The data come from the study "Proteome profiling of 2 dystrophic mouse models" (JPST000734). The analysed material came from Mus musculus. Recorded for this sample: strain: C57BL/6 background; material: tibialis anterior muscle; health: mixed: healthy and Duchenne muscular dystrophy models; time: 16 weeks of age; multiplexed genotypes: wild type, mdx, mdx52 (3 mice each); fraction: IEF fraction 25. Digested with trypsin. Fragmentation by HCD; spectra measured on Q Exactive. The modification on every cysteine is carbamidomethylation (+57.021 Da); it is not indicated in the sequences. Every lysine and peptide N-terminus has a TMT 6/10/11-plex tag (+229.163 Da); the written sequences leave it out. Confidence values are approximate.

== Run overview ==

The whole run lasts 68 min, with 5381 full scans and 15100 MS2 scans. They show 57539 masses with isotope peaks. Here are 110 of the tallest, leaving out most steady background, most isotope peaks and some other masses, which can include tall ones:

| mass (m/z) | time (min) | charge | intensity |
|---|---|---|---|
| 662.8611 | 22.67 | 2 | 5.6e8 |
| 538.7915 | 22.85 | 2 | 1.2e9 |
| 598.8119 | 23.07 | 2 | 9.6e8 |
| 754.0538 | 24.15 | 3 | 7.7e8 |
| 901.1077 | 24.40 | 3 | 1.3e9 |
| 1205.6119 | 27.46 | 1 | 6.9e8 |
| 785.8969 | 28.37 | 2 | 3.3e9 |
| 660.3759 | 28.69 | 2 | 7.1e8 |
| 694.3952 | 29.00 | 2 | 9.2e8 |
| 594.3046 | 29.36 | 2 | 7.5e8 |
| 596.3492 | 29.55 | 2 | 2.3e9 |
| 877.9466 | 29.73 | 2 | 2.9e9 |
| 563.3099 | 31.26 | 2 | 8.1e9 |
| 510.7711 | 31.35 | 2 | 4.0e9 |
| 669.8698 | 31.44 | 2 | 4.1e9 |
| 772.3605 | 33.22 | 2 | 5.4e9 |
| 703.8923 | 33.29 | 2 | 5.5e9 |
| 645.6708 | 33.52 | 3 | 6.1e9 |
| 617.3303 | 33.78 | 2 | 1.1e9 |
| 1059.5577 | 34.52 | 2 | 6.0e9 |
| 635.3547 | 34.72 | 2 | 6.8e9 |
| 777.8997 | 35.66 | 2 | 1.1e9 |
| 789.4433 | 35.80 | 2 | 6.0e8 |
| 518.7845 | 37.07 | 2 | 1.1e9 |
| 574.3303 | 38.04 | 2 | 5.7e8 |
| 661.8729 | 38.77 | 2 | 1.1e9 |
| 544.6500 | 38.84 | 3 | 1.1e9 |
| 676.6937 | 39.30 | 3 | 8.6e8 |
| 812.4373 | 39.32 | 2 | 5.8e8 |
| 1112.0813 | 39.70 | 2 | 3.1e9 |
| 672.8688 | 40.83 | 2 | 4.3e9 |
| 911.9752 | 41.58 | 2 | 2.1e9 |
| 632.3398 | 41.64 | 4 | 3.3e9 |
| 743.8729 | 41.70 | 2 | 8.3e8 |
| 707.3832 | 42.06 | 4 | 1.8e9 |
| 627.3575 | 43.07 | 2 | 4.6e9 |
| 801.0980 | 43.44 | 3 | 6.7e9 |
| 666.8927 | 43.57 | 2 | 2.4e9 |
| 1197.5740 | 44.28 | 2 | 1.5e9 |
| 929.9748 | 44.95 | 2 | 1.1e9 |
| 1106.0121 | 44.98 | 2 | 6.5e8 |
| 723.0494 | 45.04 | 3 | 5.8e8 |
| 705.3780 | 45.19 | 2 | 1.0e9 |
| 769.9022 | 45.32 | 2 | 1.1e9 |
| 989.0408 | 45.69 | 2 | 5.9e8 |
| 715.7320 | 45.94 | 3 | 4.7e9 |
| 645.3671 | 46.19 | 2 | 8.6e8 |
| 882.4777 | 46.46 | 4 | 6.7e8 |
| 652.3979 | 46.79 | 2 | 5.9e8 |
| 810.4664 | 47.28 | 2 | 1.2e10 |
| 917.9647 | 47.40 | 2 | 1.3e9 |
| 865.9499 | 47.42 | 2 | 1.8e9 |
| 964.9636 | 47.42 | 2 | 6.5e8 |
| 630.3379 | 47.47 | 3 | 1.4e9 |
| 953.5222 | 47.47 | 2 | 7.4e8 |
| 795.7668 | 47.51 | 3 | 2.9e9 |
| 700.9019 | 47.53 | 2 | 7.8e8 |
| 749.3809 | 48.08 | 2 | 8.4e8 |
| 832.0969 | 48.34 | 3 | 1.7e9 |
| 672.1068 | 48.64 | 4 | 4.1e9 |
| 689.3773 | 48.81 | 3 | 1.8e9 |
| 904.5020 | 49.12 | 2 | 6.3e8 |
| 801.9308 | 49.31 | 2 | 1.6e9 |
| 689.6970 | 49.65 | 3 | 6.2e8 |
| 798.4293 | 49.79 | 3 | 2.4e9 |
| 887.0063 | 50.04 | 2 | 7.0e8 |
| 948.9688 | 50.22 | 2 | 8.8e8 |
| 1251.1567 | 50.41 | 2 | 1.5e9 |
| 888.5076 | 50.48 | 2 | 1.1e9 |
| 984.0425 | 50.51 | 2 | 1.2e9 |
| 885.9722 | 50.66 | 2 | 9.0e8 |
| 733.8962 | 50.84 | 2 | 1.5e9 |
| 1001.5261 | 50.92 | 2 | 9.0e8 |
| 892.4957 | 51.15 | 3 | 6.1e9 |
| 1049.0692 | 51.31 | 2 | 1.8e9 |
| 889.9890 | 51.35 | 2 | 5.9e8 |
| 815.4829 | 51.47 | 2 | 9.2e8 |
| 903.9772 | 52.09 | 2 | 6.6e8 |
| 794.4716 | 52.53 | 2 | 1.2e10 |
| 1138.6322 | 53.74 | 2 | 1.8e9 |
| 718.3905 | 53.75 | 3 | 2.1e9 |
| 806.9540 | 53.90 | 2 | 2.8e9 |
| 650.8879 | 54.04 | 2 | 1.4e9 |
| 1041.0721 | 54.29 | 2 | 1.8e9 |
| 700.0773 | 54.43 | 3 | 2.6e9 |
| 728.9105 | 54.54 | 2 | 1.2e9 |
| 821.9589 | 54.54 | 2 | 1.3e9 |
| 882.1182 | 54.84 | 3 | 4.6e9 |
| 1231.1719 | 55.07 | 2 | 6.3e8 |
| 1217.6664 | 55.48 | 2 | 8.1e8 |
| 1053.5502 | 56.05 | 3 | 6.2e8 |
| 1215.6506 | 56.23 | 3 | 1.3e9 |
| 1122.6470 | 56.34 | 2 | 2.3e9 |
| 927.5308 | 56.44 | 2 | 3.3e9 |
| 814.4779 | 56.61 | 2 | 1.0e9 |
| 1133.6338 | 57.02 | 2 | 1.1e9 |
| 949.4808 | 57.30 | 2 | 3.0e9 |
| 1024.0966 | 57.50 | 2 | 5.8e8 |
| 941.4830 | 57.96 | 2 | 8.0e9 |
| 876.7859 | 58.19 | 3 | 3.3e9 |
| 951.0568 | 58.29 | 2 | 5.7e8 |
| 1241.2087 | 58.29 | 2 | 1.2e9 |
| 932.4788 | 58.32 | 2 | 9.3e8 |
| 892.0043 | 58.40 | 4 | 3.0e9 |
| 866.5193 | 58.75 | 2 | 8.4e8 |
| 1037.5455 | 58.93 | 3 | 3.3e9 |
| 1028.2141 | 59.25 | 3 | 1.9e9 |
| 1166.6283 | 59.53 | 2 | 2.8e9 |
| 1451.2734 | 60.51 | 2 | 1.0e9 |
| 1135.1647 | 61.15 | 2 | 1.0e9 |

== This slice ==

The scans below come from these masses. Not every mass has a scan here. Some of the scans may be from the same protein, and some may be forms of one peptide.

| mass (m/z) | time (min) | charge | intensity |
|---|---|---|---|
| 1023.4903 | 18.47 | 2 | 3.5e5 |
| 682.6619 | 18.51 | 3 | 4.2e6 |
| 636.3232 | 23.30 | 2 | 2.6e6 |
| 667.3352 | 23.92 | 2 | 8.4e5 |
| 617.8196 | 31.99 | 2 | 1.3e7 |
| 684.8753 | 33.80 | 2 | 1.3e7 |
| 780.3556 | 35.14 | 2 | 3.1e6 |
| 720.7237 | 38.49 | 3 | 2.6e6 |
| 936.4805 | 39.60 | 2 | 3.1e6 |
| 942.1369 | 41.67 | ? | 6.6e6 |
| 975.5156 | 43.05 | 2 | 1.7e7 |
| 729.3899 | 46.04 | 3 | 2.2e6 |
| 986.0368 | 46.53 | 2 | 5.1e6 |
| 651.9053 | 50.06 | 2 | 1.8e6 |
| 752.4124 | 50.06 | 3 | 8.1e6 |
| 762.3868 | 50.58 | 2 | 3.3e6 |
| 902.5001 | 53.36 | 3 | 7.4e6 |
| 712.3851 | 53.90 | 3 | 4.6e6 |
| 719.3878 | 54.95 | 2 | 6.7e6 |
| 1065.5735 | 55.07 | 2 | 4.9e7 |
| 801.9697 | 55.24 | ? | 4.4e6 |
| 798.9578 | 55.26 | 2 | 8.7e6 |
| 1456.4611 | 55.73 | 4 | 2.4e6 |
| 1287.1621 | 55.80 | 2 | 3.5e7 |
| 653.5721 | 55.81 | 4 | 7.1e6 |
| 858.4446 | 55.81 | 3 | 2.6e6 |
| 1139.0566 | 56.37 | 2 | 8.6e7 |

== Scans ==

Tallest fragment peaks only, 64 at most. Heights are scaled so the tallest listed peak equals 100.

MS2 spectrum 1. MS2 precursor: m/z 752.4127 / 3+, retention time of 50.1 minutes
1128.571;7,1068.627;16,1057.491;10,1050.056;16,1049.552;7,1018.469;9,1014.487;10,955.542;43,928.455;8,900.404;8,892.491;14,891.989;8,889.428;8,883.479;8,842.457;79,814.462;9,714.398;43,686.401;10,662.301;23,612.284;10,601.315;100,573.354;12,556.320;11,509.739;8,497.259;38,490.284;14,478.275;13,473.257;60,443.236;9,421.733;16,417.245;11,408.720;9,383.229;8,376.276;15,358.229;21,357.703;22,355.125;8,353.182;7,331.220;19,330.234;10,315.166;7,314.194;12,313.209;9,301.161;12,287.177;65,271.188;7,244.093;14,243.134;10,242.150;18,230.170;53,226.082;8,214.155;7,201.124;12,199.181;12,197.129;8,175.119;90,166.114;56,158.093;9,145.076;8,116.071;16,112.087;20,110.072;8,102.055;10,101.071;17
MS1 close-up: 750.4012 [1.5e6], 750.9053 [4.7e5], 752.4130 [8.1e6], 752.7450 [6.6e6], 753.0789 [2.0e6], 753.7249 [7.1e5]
Fragment matches: {"175.119": "y1 +R", "331.220": "y2 +R", "166.114": "y2^2", "287.177": "y4^2 +LE", "408.720": "y6^2 +QD", "891.989": "y14^2", "358.229": "b1 +Q", "473.257": "b2 +D", "601.315": "b3 +Q", "714.398": "b4 +L", "842.457": "b5 +Q", "955.542": "b6 +L", "1068.627": "b7 +L", "158.093": "y1-NH3", "313.209": "y2-H2O", "314.194": "y2-NH3", "443.236": "y3-NH3", "556.320": "y4-NH3", "928.455": "y7-NH3", "1057.491": "y8-NH3", "883.479": "y14-NH3^2", "330.234": "a1", "686.401": "a4", "814.462": "a5", "214.155": "int QL-CO", "242.150": "int QL", "243.134": "int IE", "244.093": "int DQ", "101.071": "Q immonium", "102.055": "E immonium", "112.087": "R-NH3 immonium", "230.170": "cleaved tag", "892.491": "y14^2 13C"}
Best hit: QDQLQLLIEEQDLERR [99%]

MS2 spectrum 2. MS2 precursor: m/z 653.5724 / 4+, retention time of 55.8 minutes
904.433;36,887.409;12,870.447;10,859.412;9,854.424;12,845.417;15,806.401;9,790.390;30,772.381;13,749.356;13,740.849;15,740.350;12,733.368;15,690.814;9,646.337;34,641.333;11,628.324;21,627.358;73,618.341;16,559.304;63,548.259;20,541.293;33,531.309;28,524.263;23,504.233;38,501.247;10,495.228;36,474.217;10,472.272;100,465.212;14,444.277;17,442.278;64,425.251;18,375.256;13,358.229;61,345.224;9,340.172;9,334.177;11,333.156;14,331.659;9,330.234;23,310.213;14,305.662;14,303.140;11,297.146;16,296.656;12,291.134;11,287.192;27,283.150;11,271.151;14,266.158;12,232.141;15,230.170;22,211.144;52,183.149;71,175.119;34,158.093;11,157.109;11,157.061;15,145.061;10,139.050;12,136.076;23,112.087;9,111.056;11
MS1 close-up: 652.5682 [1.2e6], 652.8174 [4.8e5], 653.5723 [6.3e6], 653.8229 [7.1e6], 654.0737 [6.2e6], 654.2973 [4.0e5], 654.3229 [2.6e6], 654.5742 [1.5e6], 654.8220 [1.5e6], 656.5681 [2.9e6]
Fragment matches: {"175.119": "y1 +R", "232.141": "y2 +G", "345.224": "y3 +L", "442.278": "y4 +P", "627.358": "y6 +GQ", "870.447": "y9 +GAD", "749.356": "y14^2", "854.424": "y16^2 +PL", "287.192": "b1 +G", "358.229": "b2 +A", "472.272": "b3 +N", "559.304": "b4 +S", "646.337": "b5 +S", "733.368": "b6 +S", "790.390": "b7 +G", "904.433": "b8 +N", "157.109": "y1-H2O", "158.093": "y1-NH3", "425.251": "y4-NH3", "690.814": "y13-H2O^2", "740.350": "y14-H2O^2", "845.417": "y16-H2O^2", "541.293": "b4-H2O", "628.324": "b5-H2O", "772.381": "b7-H2O", "887.409": "b8-NH3", "330.234": "a2", "444.277": "a3", "531.309": "a4", "618.341": "a5", "145.061": "int SG", "183.149": "int PL-CO", "211.144": "int PL", "310.213": "int PLV", "112.087": "R-NH3 immonium", "136.076": "Y immonium", "230.170": "cleaved tag", "740.849": "y14-H2O^2 13C"}
Best hit: GANSSSGNPLVYLDVGADGQPLGR and a calcium ion in place of two protons (+37.947 Da), position not fixed by the fragments [90%]

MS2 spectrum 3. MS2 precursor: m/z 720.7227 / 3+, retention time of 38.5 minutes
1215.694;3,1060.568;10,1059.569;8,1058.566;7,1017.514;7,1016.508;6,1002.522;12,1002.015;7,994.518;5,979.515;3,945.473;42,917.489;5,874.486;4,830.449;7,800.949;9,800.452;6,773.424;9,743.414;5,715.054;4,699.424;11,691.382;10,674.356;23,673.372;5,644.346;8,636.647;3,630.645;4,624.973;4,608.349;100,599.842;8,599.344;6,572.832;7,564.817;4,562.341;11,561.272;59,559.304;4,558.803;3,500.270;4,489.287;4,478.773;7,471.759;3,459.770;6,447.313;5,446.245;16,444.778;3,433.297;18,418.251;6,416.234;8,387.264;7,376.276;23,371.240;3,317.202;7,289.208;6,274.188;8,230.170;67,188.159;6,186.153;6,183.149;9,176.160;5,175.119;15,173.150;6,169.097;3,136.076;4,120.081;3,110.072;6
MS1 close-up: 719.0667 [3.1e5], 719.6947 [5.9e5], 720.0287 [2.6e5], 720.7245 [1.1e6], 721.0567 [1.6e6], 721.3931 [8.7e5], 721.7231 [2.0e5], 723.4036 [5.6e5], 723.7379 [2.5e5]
Fragment matches: {"376.276": "y1 +K", "433.297": "y2 +G", "562.341": "y3 +E", "691.382": "y4 +E", "572.832": "y8^2", "1215.694": "y9 +A", "608.349": "y9^2", "800.452": "y13^2", "317.202": "b1 +S", "446.245": "b2 +E", "561.272": "b3 +D", "674.356": "b4 +I", "773.424": "b5 +V", "830.449": "b6 +G", "945.473": "b7 +D", "1016.508": "b8 +A", "673.372": "y4-H2O", "917.489": "y6-NH3", "599.344": "y9-H2O^2", "289.208": "a1", "418.251": "a2", "715.054": "precursor-NH3^3", "169.097": "int AP", "230.170": "cleaved tag", "599.842": "y9-H2O^2 13C", "800.949": "y13^2 13C", "1017.514": "b8 13C"}
Best hit: SEDIVGDAPLSREEGK [99%]

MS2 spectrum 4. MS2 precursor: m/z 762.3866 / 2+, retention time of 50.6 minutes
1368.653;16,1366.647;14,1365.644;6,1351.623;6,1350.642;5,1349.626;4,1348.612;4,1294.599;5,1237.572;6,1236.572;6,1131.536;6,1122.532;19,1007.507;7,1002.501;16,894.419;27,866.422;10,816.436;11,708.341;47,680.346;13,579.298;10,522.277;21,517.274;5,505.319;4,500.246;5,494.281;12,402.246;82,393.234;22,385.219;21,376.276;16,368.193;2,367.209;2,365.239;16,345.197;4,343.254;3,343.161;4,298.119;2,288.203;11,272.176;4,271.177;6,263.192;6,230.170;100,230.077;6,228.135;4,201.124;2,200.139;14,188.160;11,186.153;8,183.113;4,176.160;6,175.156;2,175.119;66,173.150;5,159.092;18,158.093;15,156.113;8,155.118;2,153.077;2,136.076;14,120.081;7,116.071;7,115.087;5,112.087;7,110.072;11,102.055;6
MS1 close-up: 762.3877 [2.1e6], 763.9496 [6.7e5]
Fragment matches: {"175.119": "y1 +R", "288.203": "y2 +L", "402.246": "y3 +N", "517.274": "y4 +D", "816.436": "y6 +WL", "1002.501": "y8 +GE", "1131.536": "y9 +E", "393.234": "b1 +Y", "522.277": "b2 +E", "579.298": "b3 +G", "708.341": "b4 +E", "894.419": "b5 +W", "1007.507": "b6 +L", "1122.532": "b7 +D", "1236.572": "b8 +N", "158.093": "y1-NH3", "271.177": "y2-NH3", "385.219": "y3-NH3", "500.246": "y4-NH3", "365.239": "a1", "494.281": "a2", "680.346": "a4", "866.422": "a5", "200.139": "int NL-CO", "228.135": "int NL", "230.077": "int DN", "343.161": "int LDN", "102.055": "E immonium", "112.087": "R-NH3 immonium", "136.076": "Y immonium", "159.092": "W immonium", "230.170": "cleaved tag", "1237.572": "b8 13C"}
Best hit: YEGEWLDNLR [99%]

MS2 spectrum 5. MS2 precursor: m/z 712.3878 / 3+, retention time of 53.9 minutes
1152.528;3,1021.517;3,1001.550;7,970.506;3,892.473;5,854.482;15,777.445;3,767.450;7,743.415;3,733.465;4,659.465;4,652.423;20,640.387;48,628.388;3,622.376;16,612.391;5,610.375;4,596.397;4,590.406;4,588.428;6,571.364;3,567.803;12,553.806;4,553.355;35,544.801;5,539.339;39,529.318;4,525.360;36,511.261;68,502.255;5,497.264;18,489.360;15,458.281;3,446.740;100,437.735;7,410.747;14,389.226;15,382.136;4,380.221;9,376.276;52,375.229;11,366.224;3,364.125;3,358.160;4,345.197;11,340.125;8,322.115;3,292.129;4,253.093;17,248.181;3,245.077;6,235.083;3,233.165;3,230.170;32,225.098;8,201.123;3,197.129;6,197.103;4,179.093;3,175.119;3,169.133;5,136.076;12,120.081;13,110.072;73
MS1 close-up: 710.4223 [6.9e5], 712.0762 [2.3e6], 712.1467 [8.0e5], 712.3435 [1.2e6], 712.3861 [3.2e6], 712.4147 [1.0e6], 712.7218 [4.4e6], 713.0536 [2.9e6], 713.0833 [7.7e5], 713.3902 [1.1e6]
Fragment matches: {"376.276": "y1 +K", "539.339": "y2 +Y", "652.423": "y3 +I", "767.450": "y4 +D", "854.482": "y5 +S", "1001.550": "y6 +F", "345.197": "b1 +D", "458.281": "b2 +L", "571.364": "b3 +I", "640.387": "b4 +S[-18.0106]", "777.445": "b5 +H", "389.226": "b5^2", "892.473": "b6 +D", "446.740": "b6^2", "1021.517": "b7 +E", "511.261": "b7^2", "567.803": "b8^2 +L", "553.355": "b3-H2O", "622.376": "b4-H2O", "380.221": "b5-H2O^2", "437.735": "b6-H2O^2", "502.255": "b7-H2O^2", "612.391": "a4", "225.098": "int HD-CO", "245.077": "int DE", "253.093": "int HD", "322.115": "int S[-18.0106]HD", "358.160": "int DEL", "364.125": "int HDE-H2O", "382.136": "int HDE", "110.072": "H immonium", "120.081": "F immonium", "136.076": "Y immonium", "230.170": "cleaved tag"}
Best hit: DLIS[-18.0106]HDELFSDIYK [65%]

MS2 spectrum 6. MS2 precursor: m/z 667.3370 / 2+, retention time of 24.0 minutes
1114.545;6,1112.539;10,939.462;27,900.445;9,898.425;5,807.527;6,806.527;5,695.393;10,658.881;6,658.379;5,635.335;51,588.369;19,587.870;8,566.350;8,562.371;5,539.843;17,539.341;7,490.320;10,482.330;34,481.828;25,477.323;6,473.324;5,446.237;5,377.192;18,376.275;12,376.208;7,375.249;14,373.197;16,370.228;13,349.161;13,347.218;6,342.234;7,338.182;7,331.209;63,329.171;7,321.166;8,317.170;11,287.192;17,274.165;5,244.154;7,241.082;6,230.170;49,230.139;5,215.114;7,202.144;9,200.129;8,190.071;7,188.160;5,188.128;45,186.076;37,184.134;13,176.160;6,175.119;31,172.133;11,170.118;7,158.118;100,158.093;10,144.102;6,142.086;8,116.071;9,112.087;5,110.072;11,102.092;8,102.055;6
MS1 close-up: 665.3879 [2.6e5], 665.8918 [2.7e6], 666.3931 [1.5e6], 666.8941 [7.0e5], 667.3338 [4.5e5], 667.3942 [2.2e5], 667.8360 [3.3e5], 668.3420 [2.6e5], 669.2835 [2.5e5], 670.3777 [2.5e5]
Fragment matches: {"175.119": "y1 +R", "331.209": "y3 +VG", "446.237": "y4 +D", "900.445": "y8", "287.192": "b1 +G", "158.093": "y1-NH3", "215.114": "y2-NH3", "370.228": "b2-CH4SO", "566.350": "b4-CH4SO", "695.393": "b5-CH4SO", "939.462": "b7-CH4SO", "635.335": "precursor-CH4SO^2", "102.055": "E immonium", "112.087": "R-NH3 immonium", "230.170": "cleaved tag"}
Best hit: GM[+15.9949]PVEEDVGR [98%]

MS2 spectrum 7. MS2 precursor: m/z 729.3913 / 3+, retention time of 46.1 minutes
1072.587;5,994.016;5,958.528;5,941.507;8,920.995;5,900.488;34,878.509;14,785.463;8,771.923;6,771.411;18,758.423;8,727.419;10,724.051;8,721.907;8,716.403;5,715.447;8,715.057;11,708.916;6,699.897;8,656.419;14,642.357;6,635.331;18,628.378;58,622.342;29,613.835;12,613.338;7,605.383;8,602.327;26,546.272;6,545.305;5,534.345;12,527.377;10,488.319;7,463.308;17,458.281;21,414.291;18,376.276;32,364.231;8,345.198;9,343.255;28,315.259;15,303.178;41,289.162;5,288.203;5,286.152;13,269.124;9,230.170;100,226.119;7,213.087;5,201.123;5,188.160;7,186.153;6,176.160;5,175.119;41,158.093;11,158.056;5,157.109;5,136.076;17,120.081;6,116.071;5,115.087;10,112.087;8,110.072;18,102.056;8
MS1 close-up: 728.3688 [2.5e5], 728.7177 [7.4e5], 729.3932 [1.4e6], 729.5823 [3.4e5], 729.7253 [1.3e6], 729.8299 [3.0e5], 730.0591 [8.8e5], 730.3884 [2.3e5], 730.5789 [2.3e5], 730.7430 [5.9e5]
Fragment matches: {"175.119": "y1 +R", "303.178": "y2 +Q", "545.305": "y4 +LE", "602.327": "y5 +G", "758.423": "y6 +R", "343.255": "b1 +I", "414.291": "b2 +A", "527.377": "b3 +L", "656.419": "b4 +E", "785.463": "b5 +E", "900.488": "b6 +D", "157.109": "y1-H2O", "158.093": "y1-NH3", "286.152": "y2-NH3", "635.331": "y10-NH3^2", "315.259": "a1", "102.056": "E immonium", "112.087": "R-NH3 immonium", "230.170": "cleaved tag"}
Best hit: IALEEDER[+0.9840]LERGLEQR [85%]

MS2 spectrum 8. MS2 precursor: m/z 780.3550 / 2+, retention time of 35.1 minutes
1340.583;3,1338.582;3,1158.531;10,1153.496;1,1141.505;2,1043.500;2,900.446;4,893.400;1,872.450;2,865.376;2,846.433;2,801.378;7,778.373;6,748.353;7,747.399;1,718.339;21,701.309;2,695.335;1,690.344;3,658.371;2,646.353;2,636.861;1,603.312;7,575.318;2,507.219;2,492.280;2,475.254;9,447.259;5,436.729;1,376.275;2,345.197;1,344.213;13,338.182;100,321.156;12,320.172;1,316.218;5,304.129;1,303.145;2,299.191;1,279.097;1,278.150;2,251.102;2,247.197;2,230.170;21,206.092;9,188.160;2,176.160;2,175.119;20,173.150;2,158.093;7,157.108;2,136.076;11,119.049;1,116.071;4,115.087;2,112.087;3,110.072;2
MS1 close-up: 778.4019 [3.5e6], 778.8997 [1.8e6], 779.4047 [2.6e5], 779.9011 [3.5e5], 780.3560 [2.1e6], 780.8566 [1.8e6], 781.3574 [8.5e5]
Fragment matches: {"175.119": "y1 +R", "338.182": "y2 +Y", "695.335": "y5 +VE[+14.0157]D", "344.213": "b1 +N", "475.254": "b2 +M", "603.312": "b3 +Q", "718.339": "b4 +D", "865.376": "b5 +M[+15.9949]", "157.108": "y1-H2O", "158.093": "y1-NH3", "320.172": "y2-H2O", "321.156": "y2-NH3", "778.373": "y6-CH4SO", "893.400": "y7-CH4SO", "701.309": "b4-NH3", "801.378": "b5-CH4SO", "900.446": "b6-CH4SO", "1043.500": "b7-CH4SO", "1158.531": "b8-CH4SO", "316.218": "a1", "447.259": "a2", "575.318": "a3", "690.344": "a4", "748.353": "precursor-CH4SO^2", "251.102": "int DY-CO", "279.097": "int DY", "112.087": "R-NH3 immonium", "136.076": "Y immonium", "230.170": "cleaved tag"}
Best hit: NMQDM[+15.9949]VE[+14.0157]DYR [75%]; else NMQDM[+15.9949]VED[+14.0157]YR [15%]

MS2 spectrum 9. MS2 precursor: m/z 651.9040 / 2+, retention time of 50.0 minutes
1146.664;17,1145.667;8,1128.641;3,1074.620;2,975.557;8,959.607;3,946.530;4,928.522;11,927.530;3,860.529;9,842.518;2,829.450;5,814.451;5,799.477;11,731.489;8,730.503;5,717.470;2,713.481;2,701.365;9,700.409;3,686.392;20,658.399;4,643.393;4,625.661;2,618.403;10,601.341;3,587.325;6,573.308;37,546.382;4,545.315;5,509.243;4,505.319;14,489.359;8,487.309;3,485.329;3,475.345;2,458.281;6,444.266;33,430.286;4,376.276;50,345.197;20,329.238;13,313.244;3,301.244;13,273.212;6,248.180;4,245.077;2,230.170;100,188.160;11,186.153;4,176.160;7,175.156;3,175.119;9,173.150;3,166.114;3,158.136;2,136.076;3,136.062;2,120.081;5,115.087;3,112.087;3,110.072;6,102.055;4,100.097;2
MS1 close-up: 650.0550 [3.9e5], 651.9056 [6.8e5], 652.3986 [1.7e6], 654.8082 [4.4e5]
Fragment matches: {"376.276": "y1 +K", "489.359": "y2 +I", "730.503": "y4 +QL", "345.197": "b1 +D", "458.281": "b2 +L", "573.308": "b3 +D", "701.365": "b4 +Q", "814.451": "b5 +L", "927.530": "b6 +I", "713.481": "y4-NH3", "430.286": "a2", "545.315": "a3", "643.393": "precursor-NH3^2", "230.170": "cleaved tag"}
Best hit: DLDQLIK [98%]

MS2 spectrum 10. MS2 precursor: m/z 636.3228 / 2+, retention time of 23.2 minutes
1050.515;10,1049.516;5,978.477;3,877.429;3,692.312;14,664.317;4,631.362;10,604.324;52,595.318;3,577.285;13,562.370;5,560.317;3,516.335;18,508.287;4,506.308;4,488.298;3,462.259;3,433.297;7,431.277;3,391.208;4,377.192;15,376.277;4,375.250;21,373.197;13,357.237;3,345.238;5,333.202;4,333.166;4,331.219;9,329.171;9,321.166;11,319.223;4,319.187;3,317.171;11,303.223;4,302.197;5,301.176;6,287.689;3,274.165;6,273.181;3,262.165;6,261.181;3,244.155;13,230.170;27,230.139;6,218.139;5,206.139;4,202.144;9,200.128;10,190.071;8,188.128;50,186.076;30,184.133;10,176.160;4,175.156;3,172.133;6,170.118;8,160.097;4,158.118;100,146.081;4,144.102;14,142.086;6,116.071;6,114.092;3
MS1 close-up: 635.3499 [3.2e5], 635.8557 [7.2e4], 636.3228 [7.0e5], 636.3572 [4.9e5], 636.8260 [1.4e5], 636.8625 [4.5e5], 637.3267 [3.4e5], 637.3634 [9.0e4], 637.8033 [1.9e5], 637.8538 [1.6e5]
Fragment matches: {"376.277": "y1 +K", "433.297": "y2 +G", "331.219": "b1 +T", "462.259": "b2 +M", "577.285": "b3 +D", "692.312": "b4 +D", "516.335": "y3-CH4SO", "631.362": "y4-CH4SO", "877.429": "y6-CH4SO", "303.223": "a1", "664.317": "a4", "604.324": "precursor-CH4SO^2", "230.170": "cleaved tag"}
Best hit: TMDDM[+15.9949]GK [90%]

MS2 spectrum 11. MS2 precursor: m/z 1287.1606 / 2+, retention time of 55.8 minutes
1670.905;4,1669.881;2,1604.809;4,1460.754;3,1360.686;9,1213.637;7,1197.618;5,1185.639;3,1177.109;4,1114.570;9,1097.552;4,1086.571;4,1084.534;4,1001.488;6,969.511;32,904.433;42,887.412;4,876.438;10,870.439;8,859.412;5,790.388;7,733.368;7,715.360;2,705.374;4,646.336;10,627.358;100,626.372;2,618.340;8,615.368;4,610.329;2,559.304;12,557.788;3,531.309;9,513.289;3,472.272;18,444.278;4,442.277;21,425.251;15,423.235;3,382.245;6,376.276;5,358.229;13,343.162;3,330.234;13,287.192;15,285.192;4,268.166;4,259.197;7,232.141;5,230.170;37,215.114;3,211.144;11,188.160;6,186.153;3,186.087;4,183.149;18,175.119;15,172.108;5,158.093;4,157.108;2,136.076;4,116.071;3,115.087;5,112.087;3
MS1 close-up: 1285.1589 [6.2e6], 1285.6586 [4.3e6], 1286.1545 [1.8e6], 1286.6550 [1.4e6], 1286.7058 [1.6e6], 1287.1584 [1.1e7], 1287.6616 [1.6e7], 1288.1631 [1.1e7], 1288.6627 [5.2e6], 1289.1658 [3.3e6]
Relative to scan 2, the neutral mass is about 37.95 Da lighter. The peaks in common include scan 2's b6, b7, b8, y1, y2, y4, y6 and y9.
Fragment matches: {"175.119": "y1 +R", "232.141": "y2 +G", "442.277": "y4 +PL", "627.358": "y6 +GQ", "870.439": "y9 +GAD", "969.511": "y10 +V", "1084.534": "y11 +D", "1197.618": "y12 +L", "1360.686": "y13 +Y", "1669.881": "y16 +PLV", "287.192": "b1 +G", "358.229": "b2 +A", "472.272": "b3 +N", "559.304": "b4 +S", "646.336": "b5 +S", "733.368": "b6 +S", "790.388": "b7 +G", "904.433": "b8 +N", "1001.488": "b9 +P", "1114.570": "b10 +L", "1213.637": "b11 +V", "1604.809": "b14 +YLD", "157.108": "y1-H2O", "158.093": "y1-NH3", "215.114": "y2-NH3", "425.251": "y4-NH3", "610.329": "y6-NH3", "715.360": "b6-H2O", "887.412": "b8-NH3", "1097.552": "b10-NH3", "259.197": "a1", "330.234": "a2", "444.278": "a3", "531.309": "a4", "618.340": "a5", "705.374": "a6", "876.438": "a8", "1086.571": "a10", "1185.639": "a11", "183.149": "int PL-CO", "186.087": "int AN", "211.144": "int PL", "268.166": "int PLG", "343.162": "int DVGA", "112.087": "R-NH3 immonium", "136.076": "Y immonium", "230.170": "cleaved tag"}
Best hit: GANSSSGNPLVYLDVGADGQPLGR [99%]

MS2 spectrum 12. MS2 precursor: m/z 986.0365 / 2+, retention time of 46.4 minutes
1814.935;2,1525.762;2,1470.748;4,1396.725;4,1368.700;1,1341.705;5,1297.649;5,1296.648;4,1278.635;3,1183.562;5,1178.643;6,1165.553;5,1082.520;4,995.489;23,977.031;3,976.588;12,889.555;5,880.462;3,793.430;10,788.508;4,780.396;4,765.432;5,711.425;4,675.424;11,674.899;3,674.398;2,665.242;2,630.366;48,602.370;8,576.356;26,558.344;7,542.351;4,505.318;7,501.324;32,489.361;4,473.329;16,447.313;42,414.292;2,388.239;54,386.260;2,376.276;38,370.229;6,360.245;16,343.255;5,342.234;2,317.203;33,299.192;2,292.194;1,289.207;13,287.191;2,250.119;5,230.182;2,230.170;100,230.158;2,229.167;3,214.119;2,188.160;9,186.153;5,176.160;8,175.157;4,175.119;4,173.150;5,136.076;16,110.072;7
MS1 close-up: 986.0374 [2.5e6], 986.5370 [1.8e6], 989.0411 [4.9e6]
Fragment matches: {"376.276": "y1 +K", "447.313": "y2 +A", "576.356": "y3 +E", "675.424": "y4 +V", "788.508": "y5 +L", "889.555": "y6 +T", "976.588": "y7 +S", "1178.643": "y9 +SD", "1341.705": "y10 +Y", "1470.748": "y11 +E", "317.203": "b1 +S", "388.239": "b2 +A", "501.324": "b3 +I", "630.366": "b4 +E", "793.430": "b5 +Y", "880.462": "b6 +S", "995.489": "b7 +D", "1082.520": "b8 +S", "1183.562": "b9 +T", "1296.648": "b10 +L", "558.344": "y3-H2O", "370.229": "b2-H2O", "1165.553": "b9-H2O", "1278.635": "b10-H2O", "289.207": "a1", "360.245": "a2", "473.329": "a3", "602.370": "a4", "765.432": "a5", "977.031": "precursor-H2O^2", "136.076": "Y immonium", "230.170": "cleaved tag", "1297.649": "b10 13C"}
Best hit: SAIEYSDSTLVEAK [99%]

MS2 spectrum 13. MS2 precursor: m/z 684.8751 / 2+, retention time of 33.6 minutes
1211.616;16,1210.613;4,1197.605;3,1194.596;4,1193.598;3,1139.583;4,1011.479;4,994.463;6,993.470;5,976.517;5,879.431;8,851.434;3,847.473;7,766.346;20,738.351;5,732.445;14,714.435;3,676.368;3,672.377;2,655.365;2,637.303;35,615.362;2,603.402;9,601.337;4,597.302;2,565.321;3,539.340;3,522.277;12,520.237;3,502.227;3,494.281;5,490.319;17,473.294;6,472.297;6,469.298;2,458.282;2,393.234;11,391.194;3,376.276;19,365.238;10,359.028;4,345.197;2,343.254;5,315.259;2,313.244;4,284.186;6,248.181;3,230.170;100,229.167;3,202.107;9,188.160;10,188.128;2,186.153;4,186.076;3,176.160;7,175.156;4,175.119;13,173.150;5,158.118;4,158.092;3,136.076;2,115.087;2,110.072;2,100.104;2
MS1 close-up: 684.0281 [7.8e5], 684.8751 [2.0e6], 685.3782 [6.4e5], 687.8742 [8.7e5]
Fragment matches: {"376.276": "y1 +K", "490.319": "y2 +N", "603.402": "y3 +I", "732.445": "y4 +E", "847.473": "y5 +D", "976.517": "y6 +E", "393.234": "b1 +Y", "522.277": "b2 +E", "637.303": "b3 +D", "766.346": "b4 +E", "879.431": "b5 +I", "993.470": "b6 +N", "473.294": "y2-NH3", "714.435": "y4-H2O", "365.238": "a1", "494.281": "a2", "738.351": "a4", "851.434": "a5", "676.368": "precursor-NH3^2", "136.076": "Y immonium", "230.170": "cleaved tag"}
Best hit: YEDEINK [99%]

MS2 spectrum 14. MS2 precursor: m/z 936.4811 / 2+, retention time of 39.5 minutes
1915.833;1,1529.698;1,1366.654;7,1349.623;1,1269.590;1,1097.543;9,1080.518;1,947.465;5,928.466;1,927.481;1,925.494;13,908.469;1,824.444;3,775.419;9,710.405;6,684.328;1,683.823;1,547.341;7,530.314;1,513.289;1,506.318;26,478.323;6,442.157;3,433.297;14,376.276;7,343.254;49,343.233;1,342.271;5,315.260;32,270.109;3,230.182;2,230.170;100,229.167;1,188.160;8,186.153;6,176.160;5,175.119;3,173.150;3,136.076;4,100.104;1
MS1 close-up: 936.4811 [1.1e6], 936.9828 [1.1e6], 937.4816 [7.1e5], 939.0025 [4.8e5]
Fragment matches: {"376.276": "y1 +K", "433.297": "y2 +G", "547.341": "y3 +N", "710.405": "y4 +Y", "824.444": "y5 +N", "925.494": "y6 +T", "1097.543": "y8 +GD", "1269.590": "y10 +GD", "1366.654": "y11 +P", "683.823": "y11^2", "1529.698": "y12 +Y", "343.254": "b1 +I", "506.318": "b2 +Y", "775.419": "b5 +PGD", "947.465": "b7 +GD", "530.314": "y3-NH3", "908.469": "y6-NH3", "1080.518": "y8-NH3", "1349.623": "y11-NH3", "315.260": "a1", "478.323": "a2", "927.481": "precursor-H2O^2", "270.109": "int PGD", "442.157": "int PGDGD", "136.076": "Y immonium", "230.170": "cleaved tag", "684.328": "y11^2 13C"}
Best hit: IYPGDGDTNYNGK [99%]

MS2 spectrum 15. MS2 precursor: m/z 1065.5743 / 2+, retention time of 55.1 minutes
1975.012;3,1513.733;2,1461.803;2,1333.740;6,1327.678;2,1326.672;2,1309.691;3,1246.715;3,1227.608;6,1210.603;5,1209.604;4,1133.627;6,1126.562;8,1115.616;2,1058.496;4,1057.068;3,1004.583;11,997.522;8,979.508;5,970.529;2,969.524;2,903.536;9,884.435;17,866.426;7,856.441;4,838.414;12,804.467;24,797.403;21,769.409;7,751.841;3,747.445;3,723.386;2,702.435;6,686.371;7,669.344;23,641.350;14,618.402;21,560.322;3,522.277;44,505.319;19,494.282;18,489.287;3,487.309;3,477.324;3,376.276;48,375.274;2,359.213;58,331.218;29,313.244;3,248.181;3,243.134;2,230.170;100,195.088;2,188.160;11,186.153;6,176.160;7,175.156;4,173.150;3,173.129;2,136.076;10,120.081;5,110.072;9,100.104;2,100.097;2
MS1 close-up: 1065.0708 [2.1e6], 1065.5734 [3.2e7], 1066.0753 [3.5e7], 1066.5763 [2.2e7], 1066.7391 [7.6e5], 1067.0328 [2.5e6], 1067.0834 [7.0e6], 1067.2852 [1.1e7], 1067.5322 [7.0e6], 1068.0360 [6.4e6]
Fragment matches: {"376.276": "y1 +K", "505.319": "y2 +E", "618.402": "y3 +L", "747.445": "y4 +E", "804.467": "y5 +G", "903.536": "y6 +V", "1004.583": "y7 +T", "1133.627": "y8 +E", "1246.715": "y9 +L", "1333.740": "y10 +S", "1461.803": "y11 +Q", "359.213": "b1 +E", "522.277": "b2 +Y", "669.344": "b3 +F", "797.403": "b4 +Q", "884.435": "b5 +S", "997.522": "b6 +L", "1126.562": "b7 +E", "1227.608": "b8 +T", "1326.672": "b9 +V", "487.309": "y2-H2O", "1115.616": "y8-H2O", "866.426": "b5-H2O", "979.508": "b6-H2O", "1209.604": "b8-H2O", "331.218": "a1", "494.282": "a2", "641.350": "a3", "769.409": "a4", "856.441": "a5", "969.524": "a6", "1057.068": "precursor-NH3^2", "243.134": "int LE", "120.081": "F immonium", "136.076": "Y immonium", "230.170": "cleaved tag", "970.529": "a6 13C", "1210.603": "b8-H2O 13C", "1327.678": "b9 13C"}
Best hit: EYFQSLETVGELEK [99%]

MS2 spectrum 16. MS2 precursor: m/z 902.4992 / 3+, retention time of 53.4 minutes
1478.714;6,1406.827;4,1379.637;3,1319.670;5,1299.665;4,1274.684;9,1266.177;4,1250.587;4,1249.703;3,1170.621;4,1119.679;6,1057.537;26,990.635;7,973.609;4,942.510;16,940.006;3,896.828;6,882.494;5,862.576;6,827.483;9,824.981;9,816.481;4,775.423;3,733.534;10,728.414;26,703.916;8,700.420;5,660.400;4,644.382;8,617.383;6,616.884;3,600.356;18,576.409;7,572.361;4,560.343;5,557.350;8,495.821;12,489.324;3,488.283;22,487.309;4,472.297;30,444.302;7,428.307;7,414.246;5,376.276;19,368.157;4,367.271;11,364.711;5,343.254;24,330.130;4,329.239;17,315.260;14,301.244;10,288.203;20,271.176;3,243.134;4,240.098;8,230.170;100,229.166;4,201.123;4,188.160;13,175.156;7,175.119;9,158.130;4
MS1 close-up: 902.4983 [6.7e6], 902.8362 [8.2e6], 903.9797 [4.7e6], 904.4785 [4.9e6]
Fragment matches: {"376.276": "y1 +K", "733.534": "y2 +K", "367.271": "y2^2", "862.576": "y3 +E", "990.635": "y4 +Q", "495.821": "y4^2", "1119.679": "y5 +E", "560.343": "y5^2", "616.884": "y6^2 +L", "660.400": "y7^2 +S", "1406.827": "y8 +S", "703.916": "y8^2", "824.981": "y10^2 +LE", "882.494": "y11^2 +D", "940.006": "y12^2 +D", "343.254": "b1 +L", "472.297": "b2 +E", "600.356": "b3 +Q", "728.414": "b4 +Q", "827.483": "b5 +V", "942.510": "b6 +D", "1057.537": "b7 +D", "1170.621": "b8 +L", "1299.665": "b9 +E", "973.609": "y4-NH3", "487.309": "y4-NH3^2", "315.260": "a1", "444.302": "a2", "572.361": "a3", "700.420": "a4", "896.828": "precursor-NH3^3", "201.123": "int SL", "243.134": "int LE", "330.130": "int VDD", "230.170": "cleaved tag"}
Best hit: LEQQVDDLESSLEQEKK [99%]

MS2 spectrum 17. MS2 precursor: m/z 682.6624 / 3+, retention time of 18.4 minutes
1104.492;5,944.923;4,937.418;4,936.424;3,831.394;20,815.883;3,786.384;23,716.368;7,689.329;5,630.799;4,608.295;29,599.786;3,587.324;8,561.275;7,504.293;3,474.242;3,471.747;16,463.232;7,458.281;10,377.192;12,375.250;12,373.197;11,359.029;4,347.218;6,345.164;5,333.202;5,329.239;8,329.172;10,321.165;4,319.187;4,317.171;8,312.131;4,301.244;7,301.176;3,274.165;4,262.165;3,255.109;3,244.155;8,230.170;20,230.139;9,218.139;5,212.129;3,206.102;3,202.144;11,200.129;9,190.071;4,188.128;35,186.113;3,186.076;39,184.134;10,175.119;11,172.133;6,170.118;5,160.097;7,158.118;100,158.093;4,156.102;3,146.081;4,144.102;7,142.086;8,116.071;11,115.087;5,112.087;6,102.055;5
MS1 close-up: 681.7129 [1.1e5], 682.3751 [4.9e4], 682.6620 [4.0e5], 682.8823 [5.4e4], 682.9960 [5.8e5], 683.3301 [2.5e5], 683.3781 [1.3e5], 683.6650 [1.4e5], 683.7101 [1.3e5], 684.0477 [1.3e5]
Fragment matches: {"175.119": "y1 +R", "474.242": "y5", "561.275": "y6 +S", "689.329": "y8 +GA", "786.384": "y9 +P", "471.747": "y10^2 +R", "608.295": "y13^2 +TGD", "329.239": "b1 +V", "458.281": "b2 +E", "587.324": "b3 +E", "716.368": "b4 +E", "831.394": "b5 +D", "1104.492": "b8 +TGD", "630.799": "b9^2 +R", "936.424": "b17^2", "158.093": "y1-NH3", "463.232": "y10-NH3^2", "599.786": "y13-NH3^2", "301.244": "a1", "102.055": "E immonium", "112.087": "R-NH3 immonium", "230.170": "cleaved tag"}
Best hit: VEEEDTGDRPGASGAGNR [99%]

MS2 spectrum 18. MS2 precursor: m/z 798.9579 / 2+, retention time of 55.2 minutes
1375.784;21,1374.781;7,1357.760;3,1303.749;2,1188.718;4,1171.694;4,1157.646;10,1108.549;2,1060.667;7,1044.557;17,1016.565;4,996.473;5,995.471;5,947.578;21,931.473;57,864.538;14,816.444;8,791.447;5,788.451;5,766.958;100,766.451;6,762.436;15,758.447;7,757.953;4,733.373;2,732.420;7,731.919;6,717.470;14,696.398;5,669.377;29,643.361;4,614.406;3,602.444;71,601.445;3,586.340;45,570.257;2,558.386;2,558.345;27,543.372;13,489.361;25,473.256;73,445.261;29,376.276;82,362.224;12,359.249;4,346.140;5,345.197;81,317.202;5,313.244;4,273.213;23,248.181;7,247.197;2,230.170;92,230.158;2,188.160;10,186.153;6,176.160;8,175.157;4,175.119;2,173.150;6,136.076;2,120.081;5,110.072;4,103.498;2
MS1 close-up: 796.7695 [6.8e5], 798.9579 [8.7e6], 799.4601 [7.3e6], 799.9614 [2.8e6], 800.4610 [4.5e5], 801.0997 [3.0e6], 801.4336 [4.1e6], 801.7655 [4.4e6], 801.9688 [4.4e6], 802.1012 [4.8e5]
Fragment matches: {"376.276": "y1 +K", "489.361": "y2 +L", "602.444": "y3 +L", "717.470": "y4 +D", "864.538": "y5 +F", "345.197": "b1 +D", "473.256": "b2 +Q", "586.340": "b3 +L", "733.373": "b4 +M[+15.9949]", "995.471": "b6 +FD", "1108.549": "b7 +L", "359.249": "y1-NH3", "947.578": "y6-CH4SO", "1060.667": "y7-CH4SO", "1188.718": "y8-CH4SO", "669.377": "b4-CH4SO", "816.444": "b5-CH4SO", "931.473": "b6-CH4SO", "1044.557": "b7-CH4SO", "1157.646": "b8-CH4SO", "317.202": "a1", "445.261": "a2", "558.345": "a3", "766.958": "precursor-CH4SO^2", "120.081": "F immonium", "230.170": "cleaved tag", "996.473": "b6 13C"}
Best hit: DQLM[+15.9949]FDLLK [99%]

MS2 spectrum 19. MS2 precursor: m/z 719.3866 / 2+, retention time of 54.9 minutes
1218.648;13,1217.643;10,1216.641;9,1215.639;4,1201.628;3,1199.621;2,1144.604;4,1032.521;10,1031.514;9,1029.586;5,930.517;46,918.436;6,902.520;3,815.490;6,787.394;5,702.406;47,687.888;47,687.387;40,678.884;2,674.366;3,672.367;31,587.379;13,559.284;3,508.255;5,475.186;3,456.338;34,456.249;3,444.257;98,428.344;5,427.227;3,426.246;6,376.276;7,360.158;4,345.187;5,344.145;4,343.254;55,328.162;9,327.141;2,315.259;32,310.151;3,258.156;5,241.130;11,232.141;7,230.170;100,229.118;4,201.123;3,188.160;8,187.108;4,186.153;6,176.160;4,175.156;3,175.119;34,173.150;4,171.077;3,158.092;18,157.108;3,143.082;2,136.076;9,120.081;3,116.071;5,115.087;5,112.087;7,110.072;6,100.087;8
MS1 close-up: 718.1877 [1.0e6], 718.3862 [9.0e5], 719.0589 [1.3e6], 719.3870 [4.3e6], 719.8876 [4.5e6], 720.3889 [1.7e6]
Fragment matches: {"175.119": "y1 +R", "508.255": "y4 +VSM[+15.9949]", "343.254": "b1 +L", "456.338": "b2 +L", "587.379": "b3 +M", "702.406": "b4 +D", "815.490": "b5 +L", "930.517": "b6 +D", "1029.586": "b7 +V", "157.108": "y1-H2O", "158.092": "y1-NH3", "258.156": "y2-CH4SO", "345.187": "y3-CH4SO", "444.257": "y4-CH4SO", "559.284": "y5-CH4SO", "672.367": "y6-CH4SO", "787.394": "y7-CH4SO", "918.436": "y8-CH4SO", "1031.514": "y9-CH4SO", "315.259": "a1", "428.344": "a2", "902.520": "a6", "687.387": "precursor-CH4SO^2", "344.145": "int DLD", "360.158": "int LMD", "475.186": "int MDLD", "112.087": "R-NH3 immonium", "230.170": "cleaved tag", "687.888": "precursor-CH4SO^2 13C", "1032.521": "y9-CH4SO 13C"}
Best hit: LLMDLDVSM[+15.9949]R [99%]

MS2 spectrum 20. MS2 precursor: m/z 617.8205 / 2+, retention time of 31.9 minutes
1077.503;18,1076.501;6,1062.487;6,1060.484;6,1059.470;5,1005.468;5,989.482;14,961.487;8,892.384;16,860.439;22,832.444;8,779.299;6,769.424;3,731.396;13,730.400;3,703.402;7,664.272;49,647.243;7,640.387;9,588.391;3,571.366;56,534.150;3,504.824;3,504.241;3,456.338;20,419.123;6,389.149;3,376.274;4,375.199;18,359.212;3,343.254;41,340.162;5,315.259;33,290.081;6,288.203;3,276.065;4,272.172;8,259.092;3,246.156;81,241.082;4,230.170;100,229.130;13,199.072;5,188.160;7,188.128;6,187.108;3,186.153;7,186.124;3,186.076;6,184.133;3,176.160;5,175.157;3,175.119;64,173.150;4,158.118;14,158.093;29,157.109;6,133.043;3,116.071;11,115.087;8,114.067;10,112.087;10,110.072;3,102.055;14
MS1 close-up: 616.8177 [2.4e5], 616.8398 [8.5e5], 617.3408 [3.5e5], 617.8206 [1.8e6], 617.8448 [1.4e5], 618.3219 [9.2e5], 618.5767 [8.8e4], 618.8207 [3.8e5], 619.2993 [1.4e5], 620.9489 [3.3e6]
Fragment matches: {"175.119": "y1 +R", "246.156": "y2 +A", "375.199": "y3 +E", "359.212": "b1 +E", "860.439": "b5", "989.482": "b6 +E", "157.109": "y1-H2O", "158.093": "y1-NH3", "229.130": "y2-NH3", "832.444": "a5", "961.487": "a6", "389.149": "int QEM", "102.055": "E immonium", "112.087": "R-NH3 immonium", "230.170": "cleaved tag"}
Best hit: ELQEMEAR [30%]; else ELQMEEAR [10%]

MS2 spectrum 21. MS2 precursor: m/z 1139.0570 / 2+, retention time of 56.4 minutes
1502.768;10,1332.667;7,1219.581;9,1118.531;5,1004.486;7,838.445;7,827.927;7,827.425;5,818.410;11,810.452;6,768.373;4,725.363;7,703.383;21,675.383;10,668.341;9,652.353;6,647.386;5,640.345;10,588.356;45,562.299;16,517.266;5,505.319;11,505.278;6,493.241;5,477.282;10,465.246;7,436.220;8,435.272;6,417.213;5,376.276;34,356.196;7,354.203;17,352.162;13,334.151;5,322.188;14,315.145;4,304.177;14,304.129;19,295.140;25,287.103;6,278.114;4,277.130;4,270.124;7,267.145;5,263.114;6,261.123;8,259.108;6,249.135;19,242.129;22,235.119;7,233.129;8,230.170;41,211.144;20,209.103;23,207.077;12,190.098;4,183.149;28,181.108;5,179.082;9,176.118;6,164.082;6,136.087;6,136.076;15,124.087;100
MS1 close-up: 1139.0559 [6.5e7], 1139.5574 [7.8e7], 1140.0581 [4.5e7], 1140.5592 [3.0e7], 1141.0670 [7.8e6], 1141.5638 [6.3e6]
Fragment matches: none made
Best hit: not identified

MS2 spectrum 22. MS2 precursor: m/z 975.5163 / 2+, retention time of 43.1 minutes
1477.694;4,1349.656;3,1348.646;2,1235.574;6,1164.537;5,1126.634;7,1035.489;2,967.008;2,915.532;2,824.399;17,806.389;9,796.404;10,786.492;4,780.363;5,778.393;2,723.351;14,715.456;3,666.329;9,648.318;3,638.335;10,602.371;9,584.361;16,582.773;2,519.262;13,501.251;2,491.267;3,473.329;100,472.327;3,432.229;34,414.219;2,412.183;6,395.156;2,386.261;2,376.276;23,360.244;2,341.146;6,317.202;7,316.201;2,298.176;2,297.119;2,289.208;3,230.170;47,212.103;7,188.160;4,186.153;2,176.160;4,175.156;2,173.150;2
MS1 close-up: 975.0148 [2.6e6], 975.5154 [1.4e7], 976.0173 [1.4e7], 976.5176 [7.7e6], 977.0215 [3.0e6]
Fragment matches: {"376.276": "y1 +K", "473.329": "y2 +P", "602.371": "y3 +E", "715.456": "y4 +I", "786.492": "y5 +A", "915.532": "y6 +E", "1126.634": "y8 +PN", "317.202": "b1 +S", "432.229": "b2 +D", "519.262": "b3 +S", "666.329": "b4 +F", "723.351": "b5 +G", "824.399": "b6 +T", "1035.489": "b8 +PN", "1164.537": "b9 +E", "1235.574": "b10 +A", "1477.694": "b12 +IE", "584.361": "y3-H2O", "414.219": "b2-H2O", "501.251": "b3-H2O", "648.318": "b4-H2O", "806.389": "b6-H2O", "289.208": "a1", "491.267": "a3", "638.335": "a4", "796.404": "a6", "967.008": "precursor-NH3^2", "212.103": "int PN", "341.146": "int PNE", "412.183": "int PNEA", "230.170": "cleaved tag"}
Best hit: SDSFGTPNEAIEPK [99%]

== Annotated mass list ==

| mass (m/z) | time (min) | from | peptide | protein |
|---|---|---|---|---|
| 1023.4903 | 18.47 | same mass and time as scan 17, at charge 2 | VEEEDTGDRPGASGAGNR | a variant or close relative of Ehbp1l1 |
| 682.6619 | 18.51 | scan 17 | VEEEDTGDRPGASGAGNR | a variant or close relative of Ehbp1l1 |
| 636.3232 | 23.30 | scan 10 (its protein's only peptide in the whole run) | TMDDM[+15.9949]GK | Maoa (rests on one peptide) |
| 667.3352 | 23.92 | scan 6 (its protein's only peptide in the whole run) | GM[+15.9949]PVEEDVGR | Slc38a7 (rests on one peptide) |
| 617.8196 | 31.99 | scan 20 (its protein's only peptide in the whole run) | ELQEMEAR (only a guess) | Dnajc21, if the peptide is right (rests on one peptide) |
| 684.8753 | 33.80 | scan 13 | YEDEINK | KRT1 of Homo sapiens (or a close relative), a contaminant |
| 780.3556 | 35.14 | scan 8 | NMQDM[+15.9949]VE[+14.0157]DYR (site uncertain) | KRT1 of Homo sapiens (or a close relative), a contaminant |
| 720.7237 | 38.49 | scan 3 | SEDIVGDAPLSREEGK | Ttn |
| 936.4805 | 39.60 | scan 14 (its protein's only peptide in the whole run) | IYPGDGDTNYNGK | Ighv1-82 (rests on one peptide) |
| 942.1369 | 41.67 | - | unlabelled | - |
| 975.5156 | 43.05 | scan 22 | SDSFGTPNEAIEPK | Ttn (or a close relative) |
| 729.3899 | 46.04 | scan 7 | IALEEDER[+0.9840]LERGLEQR | Ehbp1l1 |
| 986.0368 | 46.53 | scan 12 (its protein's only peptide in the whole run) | SAIEYSDSTLVEAK | Cars2 (rests on one peptide) |
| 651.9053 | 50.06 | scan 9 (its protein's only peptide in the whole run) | DLDQLIK | Tubgcp5 (rests on one peptide) |
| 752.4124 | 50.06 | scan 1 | QDQLQLLIEEQDLERR | Ehbp1l1 |
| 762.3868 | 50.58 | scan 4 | YEGEWLDNLR | Jph2 |
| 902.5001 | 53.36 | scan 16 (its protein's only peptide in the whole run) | LEQQVDDLESSLEQEKK | Myh3 (rests on one peptide) |
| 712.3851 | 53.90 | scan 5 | DLIS[-18.0106]HDELFSDIYK (uncertain) | Tpt1, if the peptide is right |
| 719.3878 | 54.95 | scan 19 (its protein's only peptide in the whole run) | LLMDLDVSM[+15.9949]R | Map2k6 (rests on one peptide) |
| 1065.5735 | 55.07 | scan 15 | EYFQSLETVGELEK | Ttn |
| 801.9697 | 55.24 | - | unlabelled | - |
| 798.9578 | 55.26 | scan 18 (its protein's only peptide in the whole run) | DQLM[+15.9949]FDLLK | Birc6 (rests on one peptide) |
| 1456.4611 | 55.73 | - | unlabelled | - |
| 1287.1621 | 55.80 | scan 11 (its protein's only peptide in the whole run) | GANSSSGNPLVYLDVGADGQPLGR | Ppif (rests on one peptide) |
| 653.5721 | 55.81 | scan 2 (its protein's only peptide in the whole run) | GANSSSGNPLVYLDVGADGQPLGR plus a calcium ion in place of two protons (+37.947 Da), site not determined | Ppif (rests on one peptide) |
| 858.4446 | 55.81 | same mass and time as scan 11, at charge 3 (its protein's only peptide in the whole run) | GANSSSGNPLVYLDVGADGQPLGR | Ppif (rests on one peptide) |
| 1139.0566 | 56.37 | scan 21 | unlabelled | - |

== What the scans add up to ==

- Scans 1, 7 and 17: 3 peptides of EH domain-binding protein 1-like protein 1 (Ehbp1l1, Q99MS7) or of its close relatives.
- Scans 3, 15 and 22: 3 peptides of Isoform 3 of Titin (Ttn, A2ASS6-3). These scans cover residues 3693-3708, 4263-4276 and 5068-5081 of its 5508 residues. 1 of the peptides could also come from a close relative.
- Scans 8 and 13: 2 peptides of Keratin, type II cytoskeletal 1 (KRT1, P04264, Homo sapiens), a common contaminant. These scans cover residues 258-267 and 270-276 of its 644 residues. 1 of the peptides could also come from a close relative.